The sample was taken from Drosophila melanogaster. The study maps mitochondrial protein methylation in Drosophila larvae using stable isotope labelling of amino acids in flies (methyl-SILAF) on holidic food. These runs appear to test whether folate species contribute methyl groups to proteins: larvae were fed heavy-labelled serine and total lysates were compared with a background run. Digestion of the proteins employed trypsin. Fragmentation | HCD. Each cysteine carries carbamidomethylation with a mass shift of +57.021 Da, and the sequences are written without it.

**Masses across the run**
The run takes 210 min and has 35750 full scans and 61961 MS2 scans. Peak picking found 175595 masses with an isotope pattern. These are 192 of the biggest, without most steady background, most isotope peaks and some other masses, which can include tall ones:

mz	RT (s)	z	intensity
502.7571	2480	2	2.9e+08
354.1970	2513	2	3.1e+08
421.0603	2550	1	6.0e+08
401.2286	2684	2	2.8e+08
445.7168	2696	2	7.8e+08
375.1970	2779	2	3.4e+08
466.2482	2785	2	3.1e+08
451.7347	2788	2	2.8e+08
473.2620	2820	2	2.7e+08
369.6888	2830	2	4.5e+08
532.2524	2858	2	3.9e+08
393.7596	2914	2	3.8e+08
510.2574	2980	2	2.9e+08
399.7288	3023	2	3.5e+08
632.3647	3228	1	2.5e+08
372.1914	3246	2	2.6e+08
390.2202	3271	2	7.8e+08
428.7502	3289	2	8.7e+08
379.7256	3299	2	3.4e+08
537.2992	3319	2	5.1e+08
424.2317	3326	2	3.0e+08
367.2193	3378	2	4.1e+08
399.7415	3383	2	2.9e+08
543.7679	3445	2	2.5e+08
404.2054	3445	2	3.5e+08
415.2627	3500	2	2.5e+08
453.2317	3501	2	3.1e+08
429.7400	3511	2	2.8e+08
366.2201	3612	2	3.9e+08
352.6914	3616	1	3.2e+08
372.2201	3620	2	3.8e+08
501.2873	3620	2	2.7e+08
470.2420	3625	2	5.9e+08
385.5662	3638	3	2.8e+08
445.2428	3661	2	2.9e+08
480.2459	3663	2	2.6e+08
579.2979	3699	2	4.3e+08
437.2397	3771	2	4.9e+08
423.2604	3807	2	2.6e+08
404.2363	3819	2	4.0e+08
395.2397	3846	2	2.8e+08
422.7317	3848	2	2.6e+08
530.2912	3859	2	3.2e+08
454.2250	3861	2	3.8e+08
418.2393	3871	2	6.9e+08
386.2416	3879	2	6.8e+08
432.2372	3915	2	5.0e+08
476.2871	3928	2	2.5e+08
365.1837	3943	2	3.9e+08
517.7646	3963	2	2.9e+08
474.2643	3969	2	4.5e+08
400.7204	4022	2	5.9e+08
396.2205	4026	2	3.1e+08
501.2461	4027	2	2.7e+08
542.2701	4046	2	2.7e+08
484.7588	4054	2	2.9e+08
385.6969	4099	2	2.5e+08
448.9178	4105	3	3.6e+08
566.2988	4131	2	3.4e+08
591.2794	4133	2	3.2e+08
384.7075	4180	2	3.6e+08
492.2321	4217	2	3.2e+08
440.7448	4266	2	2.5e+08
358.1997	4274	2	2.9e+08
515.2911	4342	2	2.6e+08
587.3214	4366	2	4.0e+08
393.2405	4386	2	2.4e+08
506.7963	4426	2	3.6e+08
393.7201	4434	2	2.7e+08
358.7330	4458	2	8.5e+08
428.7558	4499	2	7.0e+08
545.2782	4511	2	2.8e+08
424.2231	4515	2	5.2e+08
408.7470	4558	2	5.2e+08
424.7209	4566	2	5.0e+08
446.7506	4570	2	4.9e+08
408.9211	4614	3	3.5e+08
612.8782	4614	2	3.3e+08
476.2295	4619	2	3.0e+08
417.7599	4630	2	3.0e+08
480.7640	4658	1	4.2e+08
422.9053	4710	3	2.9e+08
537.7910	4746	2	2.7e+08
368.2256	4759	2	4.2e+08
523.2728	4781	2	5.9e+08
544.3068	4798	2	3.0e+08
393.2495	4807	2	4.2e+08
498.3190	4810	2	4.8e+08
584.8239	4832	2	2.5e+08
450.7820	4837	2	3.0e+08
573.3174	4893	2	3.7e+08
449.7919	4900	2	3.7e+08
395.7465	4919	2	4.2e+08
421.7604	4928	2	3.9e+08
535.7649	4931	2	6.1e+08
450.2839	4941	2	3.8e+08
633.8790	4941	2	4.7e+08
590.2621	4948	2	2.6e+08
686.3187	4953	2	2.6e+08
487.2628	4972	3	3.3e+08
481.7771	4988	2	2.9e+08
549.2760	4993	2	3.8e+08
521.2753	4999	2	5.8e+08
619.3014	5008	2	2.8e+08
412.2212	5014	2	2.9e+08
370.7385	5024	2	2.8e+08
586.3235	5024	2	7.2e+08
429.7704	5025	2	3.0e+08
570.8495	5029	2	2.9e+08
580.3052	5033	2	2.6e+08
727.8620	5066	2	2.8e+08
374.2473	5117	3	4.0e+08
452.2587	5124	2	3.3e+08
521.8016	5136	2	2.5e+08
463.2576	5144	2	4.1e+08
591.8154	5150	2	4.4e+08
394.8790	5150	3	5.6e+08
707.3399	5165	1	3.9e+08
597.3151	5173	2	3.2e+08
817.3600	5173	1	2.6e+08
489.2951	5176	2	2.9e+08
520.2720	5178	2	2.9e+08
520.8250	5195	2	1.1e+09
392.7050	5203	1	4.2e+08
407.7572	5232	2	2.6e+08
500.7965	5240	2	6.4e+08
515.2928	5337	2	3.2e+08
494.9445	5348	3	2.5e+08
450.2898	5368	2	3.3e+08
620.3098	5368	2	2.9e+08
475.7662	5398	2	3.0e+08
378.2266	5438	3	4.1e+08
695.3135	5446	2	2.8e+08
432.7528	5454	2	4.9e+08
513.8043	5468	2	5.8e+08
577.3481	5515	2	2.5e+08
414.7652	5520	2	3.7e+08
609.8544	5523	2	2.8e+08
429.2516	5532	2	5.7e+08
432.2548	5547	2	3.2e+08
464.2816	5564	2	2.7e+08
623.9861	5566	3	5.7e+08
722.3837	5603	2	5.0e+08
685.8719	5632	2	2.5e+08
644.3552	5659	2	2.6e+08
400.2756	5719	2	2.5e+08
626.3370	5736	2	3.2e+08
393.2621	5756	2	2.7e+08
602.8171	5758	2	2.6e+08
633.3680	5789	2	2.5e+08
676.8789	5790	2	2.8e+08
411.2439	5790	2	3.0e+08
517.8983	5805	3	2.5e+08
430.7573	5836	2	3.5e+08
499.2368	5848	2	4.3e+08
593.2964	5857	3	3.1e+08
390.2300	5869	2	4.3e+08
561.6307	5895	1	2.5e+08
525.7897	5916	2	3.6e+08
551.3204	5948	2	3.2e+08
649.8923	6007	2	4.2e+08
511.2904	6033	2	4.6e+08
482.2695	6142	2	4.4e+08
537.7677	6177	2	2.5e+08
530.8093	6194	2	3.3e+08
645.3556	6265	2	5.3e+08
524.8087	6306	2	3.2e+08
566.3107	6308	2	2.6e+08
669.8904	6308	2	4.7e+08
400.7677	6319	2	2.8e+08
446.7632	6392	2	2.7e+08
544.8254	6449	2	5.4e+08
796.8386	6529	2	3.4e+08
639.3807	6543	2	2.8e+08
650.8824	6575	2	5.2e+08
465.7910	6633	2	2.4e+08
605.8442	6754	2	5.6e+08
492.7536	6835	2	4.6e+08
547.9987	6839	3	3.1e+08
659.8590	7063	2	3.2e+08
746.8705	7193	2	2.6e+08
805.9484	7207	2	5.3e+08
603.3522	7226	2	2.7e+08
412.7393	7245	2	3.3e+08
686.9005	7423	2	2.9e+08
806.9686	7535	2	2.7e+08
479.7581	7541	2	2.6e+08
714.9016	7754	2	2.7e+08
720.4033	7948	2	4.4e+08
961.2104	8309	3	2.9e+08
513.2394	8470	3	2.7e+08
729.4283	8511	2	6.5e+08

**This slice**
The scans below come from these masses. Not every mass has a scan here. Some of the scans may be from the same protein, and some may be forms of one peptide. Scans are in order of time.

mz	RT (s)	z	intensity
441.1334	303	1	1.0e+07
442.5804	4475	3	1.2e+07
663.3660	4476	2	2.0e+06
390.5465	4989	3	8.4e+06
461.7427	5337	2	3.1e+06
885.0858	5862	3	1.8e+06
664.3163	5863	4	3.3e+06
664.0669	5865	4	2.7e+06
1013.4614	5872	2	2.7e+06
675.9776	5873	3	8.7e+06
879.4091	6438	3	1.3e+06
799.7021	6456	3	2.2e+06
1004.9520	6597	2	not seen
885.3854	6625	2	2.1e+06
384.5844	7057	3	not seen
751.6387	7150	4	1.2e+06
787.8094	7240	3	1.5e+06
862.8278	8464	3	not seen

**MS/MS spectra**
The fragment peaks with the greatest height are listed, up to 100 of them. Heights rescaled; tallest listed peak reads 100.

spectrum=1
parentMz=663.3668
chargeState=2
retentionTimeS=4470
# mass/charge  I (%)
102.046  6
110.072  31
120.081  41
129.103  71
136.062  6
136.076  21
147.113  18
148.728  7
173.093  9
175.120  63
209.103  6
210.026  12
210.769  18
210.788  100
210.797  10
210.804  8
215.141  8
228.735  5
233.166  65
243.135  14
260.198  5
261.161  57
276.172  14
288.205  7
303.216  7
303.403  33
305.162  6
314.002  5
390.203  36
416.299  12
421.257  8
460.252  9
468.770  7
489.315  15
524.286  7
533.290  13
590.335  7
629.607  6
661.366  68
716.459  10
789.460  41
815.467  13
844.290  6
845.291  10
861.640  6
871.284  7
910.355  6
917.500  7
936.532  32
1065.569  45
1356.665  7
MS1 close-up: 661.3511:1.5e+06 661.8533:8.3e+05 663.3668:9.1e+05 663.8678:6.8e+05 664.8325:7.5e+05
Hits:
1. FLEFKGDSVKR, very strong
Protein: Succinate--CoA ligase [GDP-forming] subunit beta, mitochondrial (ScsbetaG, Q9V470)
Marked peaks: 661.366 y6 | 233.166 a2 | 175.120 y1 | 261.161 b2 | 1065.569 y9 | 120.081 Imm-F | 789.460 y7 | 390.203 b3 | 936.532 y8 | 489.315 y4 | 276.172 FK internal | 243.135 LE internal | 533.290 y9++ | 460.252 y8-NH3++ | 215.141 LE-CO internal | 468.770 y8++ | 524.286 y9-H2O++ | 303.216 y2

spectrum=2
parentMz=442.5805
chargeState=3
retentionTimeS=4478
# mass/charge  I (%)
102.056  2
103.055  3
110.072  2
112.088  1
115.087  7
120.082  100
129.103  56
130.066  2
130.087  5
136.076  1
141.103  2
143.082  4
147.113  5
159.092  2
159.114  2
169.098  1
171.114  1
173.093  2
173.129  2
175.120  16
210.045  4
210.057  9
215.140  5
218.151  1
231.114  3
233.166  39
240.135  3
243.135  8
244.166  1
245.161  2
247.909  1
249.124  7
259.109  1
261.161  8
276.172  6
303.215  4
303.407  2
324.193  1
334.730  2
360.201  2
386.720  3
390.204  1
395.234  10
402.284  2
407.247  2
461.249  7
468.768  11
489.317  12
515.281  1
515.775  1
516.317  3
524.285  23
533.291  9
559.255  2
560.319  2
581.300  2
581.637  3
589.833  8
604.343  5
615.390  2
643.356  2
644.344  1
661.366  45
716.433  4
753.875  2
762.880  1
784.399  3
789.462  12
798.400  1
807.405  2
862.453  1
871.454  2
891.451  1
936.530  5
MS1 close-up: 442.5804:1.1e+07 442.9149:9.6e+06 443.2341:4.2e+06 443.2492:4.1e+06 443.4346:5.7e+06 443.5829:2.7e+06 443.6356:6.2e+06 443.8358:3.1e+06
Same neutral mass as scan 1, in a different charge state and at about the same time. Recurring here: scan 1's y1, y2, y4, y6, y7, y8, y8++ and y9++.
Hits:
1. FLEFKGDSVKR, very strong
Protein: Succinate--CoA ligase [GDP-forming] subunit beta, mitochondrial (ScsbetaG, Q9V470)
Marked peaks: 120.082 Imm-F | 661.366 y6 | 233.166 a2 | 524.285 y9-H2O++ | 175.120 y1 | 789.462 y7 | 489.317 y4 | 468.768 y8++ | 395.234 y7++ | 533.291 y9++ | 589.833 y10++ | 261.161 b2 | 243.135 LE internal | 276.172 FK internal | 936.530 y8 | 604.343 y5 | 215.140 LE-CO internal | 303.215 y2 | 386.720 y7-NH3++ | 102.056 Imm-E | 245.161 y4++ | 402.284 y3 | 643.356 y6-H2O | 390.204 b3 | 644.344 y6-NH3 | 112.088 Imm-R-NH3

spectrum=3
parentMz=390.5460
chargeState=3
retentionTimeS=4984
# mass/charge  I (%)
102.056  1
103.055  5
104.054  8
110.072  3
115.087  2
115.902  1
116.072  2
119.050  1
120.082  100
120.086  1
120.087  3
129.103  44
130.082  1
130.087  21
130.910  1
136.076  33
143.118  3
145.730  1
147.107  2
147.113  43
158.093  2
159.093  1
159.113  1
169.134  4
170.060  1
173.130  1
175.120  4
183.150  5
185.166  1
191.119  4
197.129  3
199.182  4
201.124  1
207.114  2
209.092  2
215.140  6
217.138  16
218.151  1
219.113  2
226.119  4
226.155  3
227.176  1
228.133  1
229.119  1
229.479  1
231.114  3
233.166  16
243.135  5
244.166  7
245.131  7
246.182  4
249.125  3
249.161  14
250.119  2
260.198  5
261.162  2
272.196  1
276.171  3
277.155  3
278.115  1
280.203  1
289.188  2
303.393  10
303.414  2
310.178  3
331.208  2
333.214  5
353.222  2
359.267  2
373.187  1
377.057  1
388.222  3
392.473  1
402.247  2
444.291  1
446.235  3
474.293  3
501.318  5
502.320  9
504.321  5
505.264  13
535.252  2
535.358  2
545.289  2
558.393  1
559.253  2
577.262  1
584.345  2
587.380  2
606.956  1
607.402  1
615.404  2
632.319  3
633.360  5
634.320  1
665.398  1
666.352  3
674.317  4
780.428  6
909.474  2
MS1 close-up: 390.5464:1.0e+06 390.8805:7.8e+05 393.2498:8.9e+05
Compared with scan 1, the neutral mass is about 156.10 Da lighter. Shared peaks include scan 1's b2. Shifted by that mass: scan 1's y2 to 147.113 (y1 here), y4 to 333.214 (y3 here), y6 to 505.264 (y5 here), y7 to 633.360 (y6 here), y8 to 780.428 (y7 here).
Hits:
1. FLEFKGDSVK, very strong
Protein: Succinate--CoA ligase [GDP-forming] subunit beta, mitochondrial (ScsbetaG, Q9V470)
Marked peaks: 120.082 Imm-F | 129.103 y1-H2O | 147.113 y1 | 130.087 y1-NH3 | 233.166 a2 | 505.264 y5 | 780.428 y7 | 633.360 y6 | 333.214 y3 | 246.182 y2 | 446.235 y8-H2O++ | 261.162 b2 | 909.474 y8 | 102.056 Imm-E

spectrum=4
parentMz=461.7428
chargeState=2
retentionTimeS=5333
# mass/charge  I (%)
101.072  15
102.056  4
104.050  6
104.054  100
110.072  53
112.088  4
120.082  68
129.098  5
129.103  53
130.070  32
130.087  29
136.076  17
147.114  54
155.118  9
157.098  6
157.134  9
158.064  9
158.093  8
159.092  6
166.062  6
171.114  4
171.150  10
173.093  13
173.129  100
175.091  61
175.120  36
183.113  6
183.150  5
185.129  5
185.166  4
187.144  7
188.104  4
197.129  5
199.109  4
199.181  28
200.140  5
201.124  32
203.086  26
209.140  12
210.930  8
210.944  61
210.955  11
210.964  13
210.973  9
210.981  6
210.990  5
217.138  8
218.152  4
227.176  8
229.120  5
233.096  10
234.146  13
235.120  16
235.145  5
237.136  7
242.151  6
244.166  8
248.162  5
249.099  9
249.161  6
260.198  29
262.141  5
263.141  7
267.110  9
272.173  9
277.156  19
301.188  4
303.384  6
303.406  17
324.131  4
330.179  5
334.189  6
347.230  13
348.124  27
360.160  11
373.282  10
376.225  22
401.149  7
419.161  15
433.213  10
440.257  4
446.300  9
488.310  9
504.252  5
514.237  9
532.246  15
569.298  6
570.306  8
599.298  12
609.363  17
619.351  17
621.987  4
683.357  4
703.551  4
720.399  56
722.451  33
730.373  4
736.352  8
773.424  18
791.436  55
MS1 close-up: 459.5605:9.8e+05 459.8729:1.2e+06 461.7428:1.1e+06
Hits:
1. MATMDIIK, very strong
Protein: Succinate--CoA ligase [GDP-forming] subunit beta, mitochondrial (ScsbetaG, Q9V470)
Marked peaks: 104.054 Imm-M | 175.091 a2 | 720.399 y6 | 791.436 y7 | 147.114 y1 | 129.103 y1-H2O | 260.198 y2 | 130.087 y1-NH3 | 348.124 TMD internal | 203.086 b2 | 773.424 y7-H2O | 619.351 y5 | 419.161 ATMD internal | 360.160 MDI internal | 373.282 y3 | 488.310 y4

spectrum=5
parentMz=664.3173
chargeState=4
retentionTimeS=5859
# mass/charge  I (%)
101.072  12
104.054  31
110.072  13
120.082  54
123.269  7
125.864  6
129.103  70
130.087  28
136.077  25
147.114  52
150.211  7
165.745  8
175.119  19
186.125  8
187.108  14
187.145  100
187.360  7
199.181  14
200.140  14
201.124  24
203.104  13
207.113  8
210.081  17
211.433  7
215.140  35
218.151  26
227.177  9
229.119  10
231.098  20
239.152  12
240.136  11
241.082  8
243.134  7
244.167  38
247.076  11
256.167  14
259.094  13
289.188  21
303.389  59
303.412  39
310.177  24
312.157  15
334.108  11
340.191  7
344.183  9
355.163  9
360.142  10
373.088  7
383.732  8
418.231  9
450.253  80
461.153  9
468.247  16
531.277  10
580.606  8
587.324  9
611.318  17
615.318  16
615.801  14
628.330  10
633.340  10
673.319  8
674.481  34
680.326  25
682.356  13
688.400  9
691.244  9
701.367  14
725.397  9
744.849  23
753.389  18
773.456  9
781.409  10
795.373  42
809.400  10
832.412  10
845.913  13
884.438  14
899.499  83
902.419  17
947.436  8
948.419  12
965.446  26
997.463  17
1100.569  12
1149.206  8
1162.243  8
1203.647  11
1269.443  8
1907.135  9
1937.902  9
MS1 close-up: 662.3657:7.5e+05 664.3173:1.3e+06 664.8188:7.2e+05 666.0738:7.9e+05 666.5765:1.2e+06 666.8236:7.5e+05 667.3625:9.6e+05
Hits:
1. QKDIFSMDVTEEESDPREVEAAK isolated at M+1, very strong
Protein: Succinate--CoA ligase [GDP-forming] subunit beta, mitochondrial (ScsbetaG, Q9V470)
Marked peaks: 899.499 y8 | 450.253 y8++ | 129.103 y1-H2O | 120.082 Imm-F | 147.114 y1 | 795.373 y14++ | 104.054 Imm-M | 130.087 y1-NH3 | 965.446 b8 | 218.151 y2 | 680.326 y12++ | 201.124 y2-NH3 | 744.849 y13++ | 289.188 y3 | 231.098 TE internal | 902.419 y16++ | 611.318 PREVE internal | 615.318 b5-NH3 | 468.247 b4-NH3 | 200.140 y2-H2O | 701.367 b6-H2O | 615.801 y11++ | 259.094 EE internal | 203.104 TE-CO internal | 682.356 PREVEA internal | 948.419 b8-NH3 | 239.152 b2-H2O | 101.072 a1 | 334.108 SMD internal | 247.076 MD internal | 240.136 b2-NH3 | 229.119 DI internal | 628.330 y6-H2O | 832.412 b7-H2O | 360.142 TEE internal | 355.163 b3-NH3 | 461.153 EESD internal | 418.231 y4 | 947.436 b8-H2O | 241.082 EE-H2O internal

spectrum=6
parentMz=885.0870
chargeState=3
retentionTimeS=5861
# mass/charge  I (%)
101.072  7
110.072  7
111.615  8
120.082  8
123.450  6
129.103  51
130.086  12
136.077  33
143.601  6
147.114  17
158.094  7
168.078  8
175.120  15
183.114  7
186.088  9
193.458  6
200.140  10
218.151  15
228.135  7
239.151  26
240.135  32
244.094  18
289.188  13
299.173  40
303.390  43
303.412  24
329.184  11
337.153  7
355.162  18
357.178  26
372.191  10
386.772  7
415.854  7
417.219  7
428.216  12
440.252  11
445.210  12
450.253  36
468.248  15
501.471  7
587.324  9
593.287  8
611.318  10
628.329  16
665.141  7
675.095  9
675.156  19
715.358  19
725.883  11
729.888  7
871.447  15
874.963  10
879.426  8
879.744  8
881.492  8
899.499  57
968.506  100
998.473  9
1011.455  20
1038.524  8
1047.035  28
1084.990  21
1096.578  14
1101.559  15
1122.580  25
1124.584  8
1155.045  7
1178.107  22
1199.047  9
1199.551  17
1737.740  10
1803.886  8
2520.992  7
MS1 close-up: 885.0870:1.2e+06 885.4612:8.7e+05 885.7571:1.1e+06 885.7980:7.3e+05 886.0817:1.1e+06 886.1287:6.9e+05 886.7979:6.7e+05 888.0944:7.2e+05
Hits:
1. QKDIFSMDVTEEESDPREVEAAK, strong
Protein: Succinate--CoA ligase [GDP-forming] subunit beta, mitochondrial (ScsbetaG, Q9V470)
Marked peaks: 899.499 y8 | 129.103 y1-H2O | 450.253 y8++ | 240.135 b2-NH3 | 239.151 b2-H2O | 1084.990 y19++ | 1011.455 y18++ | 355.162 b3-NH3 | 1199.551 y21++ isotope | 147.114 y1 | 628.329 y6-H2O | 218.151 y2 | 468.248 b4-NH3 | 1101.559 y10 | 289.188 y3 | 130.086 y1-NH3 | 372.191 b3 | 200.140 y2-H2O | 611.318 PREVE internal | 1199.047 y21++ | 881.492 y8-H2O | 120.082 Imm-F | 101.072 a1
Probably co-isolated: QGIYVNTEGRPQQTLPGVSPPGMAR/3 at m/z 885.13, with 175.120 y1 | 186.088 b2 | 299.173 b3 | 715.358 y7 | 871.447 y9 | 968.506 y10

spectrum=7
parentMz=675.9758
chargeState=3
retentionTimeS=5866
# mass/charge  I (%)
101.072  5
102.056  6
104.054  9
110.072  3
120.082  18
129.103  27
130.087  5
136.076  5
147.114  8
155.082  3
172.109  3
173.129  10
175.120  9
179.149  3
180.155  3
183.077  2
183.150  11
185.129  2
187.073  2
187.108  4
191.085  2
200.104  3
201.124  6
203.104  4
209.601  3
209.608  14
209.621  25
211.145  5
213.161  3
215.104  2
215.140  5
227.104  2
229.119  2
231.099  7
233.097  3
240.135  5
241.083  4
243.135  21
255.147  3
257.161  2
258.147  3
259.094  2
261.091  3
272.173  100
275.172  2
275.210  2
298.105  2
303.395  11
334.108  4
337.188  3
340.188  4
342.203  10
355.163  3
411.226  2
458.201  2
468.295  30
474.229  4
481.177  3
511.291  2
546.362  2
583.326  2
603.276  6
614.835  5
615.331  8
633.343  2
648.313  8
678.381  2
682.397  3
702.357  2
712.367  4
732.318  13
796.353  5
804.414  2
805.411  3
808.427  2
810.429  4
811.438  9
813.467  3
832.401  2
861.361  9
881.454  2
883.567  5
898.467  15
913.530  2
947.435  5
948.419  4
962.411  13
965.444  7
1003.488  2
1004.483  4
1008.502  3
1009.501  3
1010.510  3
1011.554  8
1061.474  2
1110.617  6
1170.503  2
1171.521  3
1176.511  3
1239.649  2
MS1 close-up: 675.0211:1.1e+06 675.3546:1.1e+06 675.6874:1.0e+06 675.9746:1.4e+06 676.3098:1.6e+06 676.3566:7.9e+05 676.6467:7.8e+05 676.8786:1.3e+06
Hits:
1. QKDIFSMDVTEEESDPR, very strong
Protein: Succinate--CoA ligase [GDP-forming] subunit beta, mitochondrial (ScsbetaG, Q9V470)
Marked peaks: 272.173 y2 | 120.082 Imm-F | 732.318 y6 | 962.411 y8 | 861.361 y7 | 175.120 y1 | 104.054 Imm-M | 965.444 b8 | 603.276 y5 | 102.056 Imm-E | 947.435 b8-H2O | 101.072 a1 | 240.135 b2-NH3 | 474.229 y4 | 334.108 SMD internal | 948.419 b8-NH3 | 1176.511 y10 | 255.147 y2-NH3 | 355.163 b3-NH3 | 481.177 FSMD internal | 1061.474 y9 | 257.161 b2 | 832.401 b7-H2O

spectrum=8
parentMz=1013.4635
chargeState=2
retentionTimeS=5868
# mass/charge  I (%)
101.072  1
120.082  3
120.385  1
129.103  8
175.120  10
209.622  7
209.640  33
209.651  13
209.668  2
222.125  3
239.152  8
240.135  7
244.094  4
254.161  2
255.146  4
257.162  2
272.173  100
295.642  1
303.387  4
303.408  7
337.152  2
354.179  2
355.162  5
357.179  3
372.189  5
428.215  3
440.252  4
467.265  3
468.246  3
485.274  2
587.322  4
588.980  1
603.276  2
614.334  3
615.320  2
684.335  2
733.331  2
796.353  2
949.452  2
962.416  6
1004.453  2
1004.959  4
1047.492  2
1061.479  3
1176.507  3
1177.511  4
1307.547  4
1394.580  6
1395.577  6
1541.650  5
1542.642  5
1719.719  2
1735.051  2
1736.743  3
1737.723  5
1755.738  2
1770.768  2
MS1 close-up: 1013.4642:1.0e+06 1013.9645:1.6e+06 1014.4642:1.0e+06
The same neutral mass as scan 7, at another charge and at about the same time. The peaks in common include that scan's b2, y1, y2, y5, y8, y9 and y10.
Hits:
1. QKDIFSMDVTEEESDPR, very strong
Protein: Succinate--CoA ligase [GDP-forming] subunit beta, mitochondrial (ScsbetaG, Q9V470)
Marked peaks: 272.173 y2 | 175.120 y1 | 239.152 b2-H2O | 240.135 b2-NH3 | 1395.577 y12 isotope | 962.416 y8 | 1394.580 y12 | 355.162 b3-NH3 | 1737.723 b15-NH3 | 1542.642 y13 isotope | 372.189 b3 | 1541.650 y13 | 1177.511 y10 isotope | 255.146 y2-NH3 | 1004.959 parent-H2O++ isotope | 1307.547 y11 | 1176.507 y10 | 468.246 b4-NH3 | 1061.479 y9 | 614.334 b5-H2O | 1736.743 b15-H2O | 120.082 Imm-F | 467.265 b4-H2O | 615.320 b5-NH3 | 1004.453 parent-H2O++ | 257.162 b2 | 354.179 b3-H2O | 485.274 b4 | 1047.492 b9-NH3 | 603.276 y5 | 254.161 y2-H2O | 101.072 a1

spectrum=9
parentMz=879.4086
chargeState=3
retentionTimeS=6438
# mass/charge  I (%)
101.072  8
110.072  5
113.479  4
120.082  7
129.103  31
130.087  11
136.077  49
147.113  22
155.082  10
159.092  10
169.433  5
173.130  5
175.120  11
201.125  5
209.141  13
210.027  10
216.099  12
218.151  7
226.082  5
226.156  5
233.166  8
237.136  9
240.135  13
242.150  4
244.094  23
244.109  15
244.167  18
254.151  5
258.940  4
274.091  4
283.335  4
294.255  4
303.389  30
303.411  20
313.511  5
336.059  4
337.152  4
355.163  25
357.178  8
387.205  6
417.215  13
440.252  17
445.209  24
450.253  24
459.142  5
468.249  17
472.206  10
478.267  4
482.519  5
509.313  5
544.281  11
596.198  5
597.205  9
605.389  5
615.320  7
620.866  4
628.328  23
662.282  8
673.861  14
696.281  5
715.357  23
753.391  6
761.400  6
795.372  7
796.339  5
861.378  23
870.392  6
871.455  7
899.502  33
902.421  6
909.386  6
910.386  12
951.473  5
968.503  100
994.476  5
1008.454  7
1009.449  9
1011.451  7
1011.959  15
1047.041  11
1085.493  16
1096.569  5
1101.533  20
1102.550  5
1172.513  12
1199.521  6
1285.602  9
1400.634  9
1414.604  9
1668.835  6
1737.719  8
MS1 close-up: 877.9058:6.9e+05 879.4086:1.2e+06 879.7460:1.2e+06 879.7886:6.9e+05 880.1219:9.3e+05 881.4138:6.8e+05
Against scan 6, the neutral mass is about 17.04 Da lighter. Recurring here: scan 6's y1, y2, y8, y8++ and y18++. Moved by the same mass: scan 6's b3 to 355.163.
Hits:
1. (-17.03)-QKDIFSMDVTEEESDPREVEAAK, strong
Protein: Succinate--CoA ligase [GDP-forming] subunit beta, mitochondrial (ScsbetaG, Q9V470)
Marked peaks: 899.502 y8 | 129.103 y1-H2O | 355.163 b3 | 450.253 y8++ | 628.328 y6-H2O | 147.113 y1 | 440.252 a4 | 468.249 b4 | 1011.959 y18++ isotope | 240.135 b2 | 130.087 y1-NH3 | 101.072 Imm-Q | 1737.719 b15 | 120.082 Imm-F | 1011.451 y18++ | 795.372 y14++ | 218.151 y2 | 615.320 b5 | 909.386 b16-NH3++ | 902.421 y16++ | 201.125 y2-NH3 | 337.152 b3-H2O

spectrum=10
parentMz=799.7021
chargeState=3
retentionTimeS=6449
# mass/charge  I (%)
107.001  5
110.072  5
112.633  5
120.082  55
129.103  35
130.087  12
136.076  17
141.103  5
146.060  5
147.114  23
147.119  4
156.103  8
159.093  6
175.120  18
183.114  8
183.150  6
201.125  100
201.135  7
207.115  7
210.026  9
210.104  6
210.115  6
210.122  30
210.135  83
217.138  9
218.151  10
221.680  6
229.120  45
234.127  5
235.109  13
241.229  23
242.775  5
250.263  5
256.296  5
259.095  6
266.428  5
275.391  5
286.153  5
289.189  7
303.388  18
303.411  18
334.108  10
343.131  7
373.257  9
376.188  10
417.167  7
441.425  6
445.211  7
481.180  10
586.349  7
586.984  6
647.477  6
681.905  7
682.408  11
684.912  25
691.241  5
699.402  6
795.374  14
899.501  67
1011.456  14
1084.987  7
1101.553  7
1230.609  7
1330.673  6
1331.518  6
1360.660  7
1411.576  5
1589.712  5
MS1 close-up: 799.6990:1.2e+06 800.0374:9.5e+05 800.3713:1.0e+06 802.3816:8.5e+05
Relative to scan 6, this peptide measures about 256.15 Da lighter. Recurring here: scan 6's y1, y2, y3, y8, y10, y18++ and y19++.
Hits:
1. DIFSMDVTEEESDPREVEAAK, strong
Protein: Succinate--CoA ligase [GDP-forming] subunit beta, mitochondrial (ScsbetaG, Q9V470)
Marked peaks: 201.125 a2 | 899.501 y8 | 120.082 Imm-F | 229.120 b2 | 129.103 y1-H2O | 147.114 y1 | 795.374 y14++ | 1011.456 y18++ | 235.109 FS internal | 130.087 y1-NH3 | 218.151 y2 | 334.108 SMD internal | 481.180 FSMD internal | 376.188 b3 | 445.211 b4-H2O | 207.115 FS-CO internal | 1101.553 y10 | 289.189 y3 | 1230.609 y11 | 1084.987 y19++ | 259.095 EE internal | 286.153 RE internal

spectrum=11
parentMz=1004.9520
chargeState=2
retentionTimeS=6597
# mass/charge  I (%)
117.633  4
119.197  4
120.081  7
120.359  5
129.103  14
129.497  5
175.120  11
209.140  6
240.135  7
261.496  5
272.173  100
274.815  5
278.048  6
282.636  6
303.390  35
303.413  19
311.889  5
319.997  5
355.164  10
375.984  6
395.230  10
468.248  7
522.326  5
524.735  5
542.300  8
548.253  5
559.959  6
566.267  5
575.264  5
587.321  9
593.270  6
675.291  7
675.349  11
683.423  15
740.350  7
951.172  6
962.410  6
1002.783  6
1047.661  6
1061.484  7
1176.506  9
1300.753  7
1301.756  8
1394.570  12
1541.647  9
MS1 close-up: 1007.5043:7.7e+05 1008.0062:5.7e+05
Relative to scan 7, this peptide measures about 17.02 Da lighter. Recurring here: that scan's y1, y2, y8, y9 and y10.
Hits:
1. (-17.03)-QKDIFSMDVTEEESDPR, very strong
Protein: Succinate--CoA ligase [GDP-forming] subunit beta, mitochondrial (ScsbetaG, Q9V470)
Marked peaks: 272.173 y2 | 1394.570 y12 | 175.120 y1 | 355.164 b3 | 1176.506 y10 | 1541.647 y13 | 1061.484 y9 | 468.248 b4 | 120.081 Imm-F | 240.135 b2 | 962.410 y8

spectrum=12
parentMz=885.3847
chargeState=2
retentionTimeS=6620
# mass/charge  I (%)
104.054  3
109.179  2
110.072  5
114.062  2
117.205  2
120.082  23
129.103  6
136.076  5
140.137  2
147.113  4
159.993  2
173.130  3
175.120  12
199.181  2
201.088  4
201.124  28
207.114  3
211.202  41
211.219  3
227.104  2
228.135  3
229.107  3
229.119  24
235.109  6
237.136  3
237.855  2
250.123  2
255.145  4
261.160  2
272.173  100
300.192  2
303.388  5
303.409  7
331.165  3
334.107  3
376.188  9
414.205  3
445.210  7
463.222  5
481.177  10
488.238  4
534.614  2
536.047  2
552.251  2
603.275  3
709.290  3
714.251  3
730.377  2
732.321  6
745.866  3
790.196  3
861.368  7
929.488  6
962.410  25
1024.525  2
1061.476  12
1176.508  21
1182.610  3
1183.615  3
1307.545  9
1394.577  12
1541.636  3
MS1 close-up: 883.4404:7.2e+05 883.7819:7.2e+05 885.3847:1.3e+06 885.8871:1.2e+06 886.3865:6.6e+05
Compared with scan 7, the neutral mass is about 256.15 Da lighter. The peaks in common include scan 7's y1, y2, y5, y6, y7, y8, y9 and y10. Shifted by that mass: scan 7's b8 to 709.290 (b6 here).
Hits:
1. DIFSMDVTEEESDPR, very strong
Protein: Succinate--CoA ligase [GDP-forming] subunit beta, mitochondrial (ScsbetaG, Q9V470)
Marked peaks: 272.173 y2 | 201.124 a2 | 962.410 y8 | 229.119 b2 | 120.082 Imm-F | 1176.508 y10 | 1061.476 y9 | 1394.577 y12 | 175.120 y1 | 481.177 FSMD internal | 1307.545 y11 | 376.188 b3 | 445.210 b4-H2O | 861.368 y7 | 732.321 y6 | 235.109 FS internal | 463.222 b4 | 255.145 y2-NH3 | 334.107 SMD internal | 709.290 b6 | 207.114 FS-CO internal | 603.275 y5 | 1541.636 y13 | 104.054 Imm-M | 261.160 IF internal

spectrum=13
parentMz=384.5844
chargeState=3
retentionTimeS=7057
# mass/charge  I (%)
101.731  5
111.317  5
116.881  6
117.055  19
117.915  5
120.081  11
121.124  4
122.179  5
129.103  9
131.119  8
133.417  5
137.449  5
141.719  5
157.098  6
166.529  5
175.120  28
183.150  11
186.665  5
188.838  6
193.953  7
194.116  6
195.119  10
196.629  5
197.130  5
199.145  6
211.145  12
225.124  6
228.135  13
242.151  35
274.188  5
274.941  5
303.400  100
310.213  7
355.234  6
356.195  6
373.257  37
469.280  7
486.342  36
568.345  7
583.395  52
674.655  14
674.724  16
Hits:
1. LQLNVPLVVR isolated at M+1, very strong
Protein: Succinate--CoA ligase [GDP-forming] subunit beta, mitochondrial (ScsbetaG, Q9V470)
Marked peaks: 583.395 y5 | 373.257 y3 | 486.342 y4 | 242.151 b2 | 175.120 y1 | 568.345 b5 | 310.213 VPL internal | 469.280 b4 | 225.124 b2-NH3 | 355.234 b3 | 356.195 QLN internal | 274.188 y2

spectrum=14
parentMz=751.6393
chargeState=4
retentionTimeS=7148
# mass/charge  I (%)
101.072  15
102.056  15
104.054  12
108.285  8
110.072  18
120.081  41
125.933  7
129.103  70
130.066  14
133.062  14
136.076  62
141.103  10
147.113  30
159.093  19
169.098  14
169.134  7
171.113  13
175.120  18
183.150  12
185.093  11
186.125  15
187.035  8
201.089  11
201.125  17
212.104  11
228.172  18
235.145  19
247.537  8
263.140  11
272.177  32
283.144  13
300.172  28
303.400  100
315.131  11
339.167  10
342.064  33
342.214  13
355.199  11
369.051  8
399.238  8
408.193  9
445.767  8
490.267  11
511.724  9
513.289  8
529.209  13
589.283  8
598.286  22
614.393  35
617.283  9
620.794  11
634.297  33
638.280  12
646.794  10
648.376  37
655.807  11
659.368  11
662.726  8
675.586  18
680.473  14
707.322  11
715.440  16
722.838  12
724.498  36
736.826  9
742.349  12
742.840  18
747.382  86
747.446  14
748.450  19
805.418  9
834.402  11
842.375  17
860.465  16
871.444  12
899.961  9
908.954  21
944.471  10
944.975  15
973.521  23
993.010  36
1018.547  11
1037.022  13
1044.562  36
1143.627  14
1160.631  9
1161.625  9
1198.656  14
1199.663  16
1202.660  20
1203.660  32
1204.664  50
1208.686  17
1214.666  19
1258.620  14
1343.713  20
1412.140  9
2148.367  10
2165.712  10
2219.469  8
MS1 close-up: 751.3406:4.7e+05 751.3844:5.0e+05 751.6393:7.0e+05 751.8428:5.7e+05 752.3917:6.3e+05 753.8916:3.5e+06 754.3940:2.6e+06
Hits:
1. EHNGPVLIASPAGGMDIEAVAEETPEKIK isolated at M+1, very strong
Protein: Succinate--CoA ligase [GDP-forming] subunit beta, mitochondrial (ScsbetaG, Q9V470)
Marked peaks: 747.382 b7 | 129.103 y1-H2O | 993.010 y19++ | 1044.562 y9 | 614.393 y5 | 634.297 b6 | 147.113 y1 | 973.521 y8 | 908.954 y17++ | 1343.713 y12 | 1214.666 y11 | 110.072 Imm-H | 715.440 y6 | 860.465 b8 | 102.056 a1 | 944.975 y18++ isotope | 1143.627 y10 | 529.209 PAGGMD internal | 283.144 PAGG internal | 871.444 y16-H2O++ | 104.054 Imm-M | 1018.547 b10 | 355.199 PEK internal | 944.471 y18++ | 899.961 y17-H2O++

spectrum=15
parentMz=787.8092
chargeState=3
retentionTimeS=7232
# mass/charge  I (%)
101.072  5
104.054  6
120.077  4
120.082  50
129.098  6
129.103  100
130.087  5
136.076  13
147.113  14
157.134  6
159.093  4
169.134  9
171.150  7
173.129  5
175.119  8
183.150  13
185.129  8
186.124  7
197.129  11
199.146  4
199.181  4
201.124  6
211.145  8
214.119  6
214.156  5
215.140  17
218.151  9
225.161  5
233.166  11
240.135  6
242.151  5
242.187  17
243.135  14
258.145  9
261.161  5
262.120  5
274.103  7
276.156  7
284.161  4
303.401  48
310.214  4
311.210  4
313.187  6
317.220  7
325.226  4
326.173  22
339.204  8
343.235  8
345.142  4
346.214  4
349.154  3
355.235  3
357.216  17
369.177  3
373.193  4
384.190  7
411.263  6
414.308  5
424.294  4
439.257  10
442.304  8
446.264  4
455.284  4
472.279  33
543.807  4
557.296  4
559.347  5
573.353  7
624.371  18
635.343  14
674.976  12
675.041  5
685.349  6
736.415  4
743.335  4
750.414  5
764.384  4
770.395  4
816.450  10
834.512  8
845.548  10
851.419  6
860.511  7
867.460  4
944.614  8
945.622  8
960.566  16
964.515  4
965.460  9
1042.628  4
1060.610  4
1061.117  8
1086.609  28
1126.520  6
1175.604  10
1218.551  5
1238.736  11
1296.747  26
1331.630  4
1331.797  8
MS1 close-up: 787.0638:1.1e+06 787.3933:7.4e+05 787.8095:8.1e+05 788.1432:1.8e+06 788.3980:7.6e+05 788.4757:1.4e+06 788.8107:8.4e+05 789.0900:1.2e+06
Hits:
1. IKTVPLDIGKPIPESTLLEVAK, very strong
Protein: Succinate--CoA ligase [GDP-forming] subunit beta, mitochondrial (ScsbetaG, Q9V470)
Marked peaks: 129.103 y1-H2O | 1086.609 y10 | 1296.747 y12 | 242.187 b2 | 960.566 y18++ | 147.113 y1 | 218.151 y2 | 343.235 b3 | 1061.117 y20++ isotope | 442.304 b4 | 317.220 y3 | 860.511 y8 | 573.353 b11-NH3++ | 201.124 y2-NH3 | 130.087 y1-NH3 | 559.347 y5 | 225.161 b2-NH3 | 414.308 a4 | 1060.610 y20++ | 543.807 y10++ | 325.226 b3-H2O | 446.264 y4 | 424.294 b4-H2O

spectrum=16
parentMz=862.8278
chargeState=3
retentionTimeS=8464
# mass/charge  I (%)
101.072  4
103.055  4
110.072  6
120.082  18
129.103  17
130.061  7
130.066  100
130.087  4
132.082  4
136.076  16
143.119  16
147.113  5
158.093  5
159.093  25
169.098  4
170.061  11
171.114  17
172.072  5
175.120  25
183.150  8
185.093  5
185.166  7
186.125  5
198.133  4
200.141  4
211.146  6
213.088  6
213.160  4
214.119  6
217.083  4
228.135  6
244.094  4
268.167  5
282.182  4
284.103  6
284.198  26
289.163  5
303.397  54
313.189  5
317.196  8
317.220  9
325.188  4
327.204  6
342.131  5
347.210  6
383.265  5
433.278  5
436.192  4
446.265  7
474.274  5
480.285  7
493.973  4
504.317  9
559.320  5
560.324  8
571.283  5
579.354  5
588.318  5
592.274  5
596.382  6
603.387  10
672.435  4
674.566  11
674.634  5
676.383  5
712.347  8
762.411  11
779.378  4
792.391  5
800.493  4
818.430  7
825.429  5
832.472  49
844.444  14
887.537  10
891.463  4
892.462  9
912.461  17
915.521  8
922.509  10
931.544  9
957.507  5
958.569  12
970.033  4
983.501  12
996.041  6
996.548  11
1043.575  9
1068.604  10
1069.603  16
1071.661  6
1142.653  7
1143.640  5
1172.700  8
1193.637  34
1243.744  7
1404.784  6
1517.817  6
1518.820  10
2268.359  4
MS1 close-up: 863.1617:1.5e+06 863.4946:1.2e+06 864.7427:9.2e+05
Hits:
1. GILVNVFGGIVNCATIANGIVAASKK, very strong
Protein: Succinate--CoA ligase [GDP-forming] subunit beta, mitochondrial (ScsbetaG, Q9V470)
Marked peaks: 284.198 b3 | 120.082 Imm-F | 171.114 b2 | 129.103 y1-H2O | 143.119 a2 | 958.569 y10 | 996.548 y20++ isotope | 922.509 y19++ | 603.387 y6 | 1518.820 y15 isotope | 887.537 y9 | 504.317 y5 | 1172.700 y12 | 1243.744 y13 | 480.285 b5-NH3 | 327.204 LVN internal | 996.041 y20++ | 596.382 b6 | 1517.817 y15 | 1071.661 y11 | 228.135 GGI internal | 579.354 b6-NH3 | 433.278 y4 | 383.265 b4 | 147.113 y1 | 313.189 VNV internal | 130.087 y1-NH3

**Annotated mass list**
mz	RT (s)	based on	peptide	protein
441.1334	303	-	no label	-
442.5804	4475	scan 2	FLEFKGDSVKR	ScsbetaG
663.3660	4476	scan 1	FLEFKGDSVKR	ScsbetaG
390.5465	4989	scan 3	FLEFKGDSVK	ScsbetaG
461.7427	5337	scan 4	MATMDIIK	ScsbetaG
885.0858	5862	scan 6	QKDIFSMDVTEEESDPREVEAAK	ScsbetaG
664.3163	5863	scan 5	QKDIFSMDVTEEESDPREVEAAK isolated at M+1	ScsbetaG
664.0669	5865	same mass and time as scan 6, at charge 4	QKDIFSMDVTEEESDPREVEAAK	ScsbetaG
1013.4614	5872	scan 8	QKDIFSMDVTEEESDPR	ScsbetaG
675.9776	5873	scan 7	QKDIFSMDVTEEESDPR	ScsbetaG
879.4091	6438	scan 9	(-17.03)-QKDIFSMDVTEEESDPREVEAAK	ScsbetaG
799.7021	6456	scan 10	DIFSMDVTEEESDPREVEAAK	ScsbetaG
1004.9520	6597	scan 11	(-17.03)-QKDIFSMDVTEEESDPR	ScsbetaG
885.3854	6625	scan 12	DIFSMDVTEEESDPR	ScsbetaG
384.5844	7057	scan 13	LQLNVPLVVR isolated at M+1	ScsbetaG
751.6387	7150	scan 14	EHNGPVLIASPAGGMDIEAVAEETPEKIK isolated at M+1	ScsbetaG
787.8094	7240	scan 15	IKTVPLDIGKPIPESTLLEVAK	ScsbetaG
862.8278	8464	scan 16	GILVNVFGGIVNCATIANGIVAASKK	ScsbetaG

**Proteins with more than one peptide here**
- Scans 1, 2, 3, 4, 5, 6, 7, 8, 9, 10, 11, 12, 13, 14, 15 and 16: 11 peptides of Succinate--CoA ligase [GDP-forming] subunit beta, mitochondrial (ScsbetaG, Q9V470). These scans cover residues 146-205, 255-277, 300-307 and 343-378 of its 416 residues.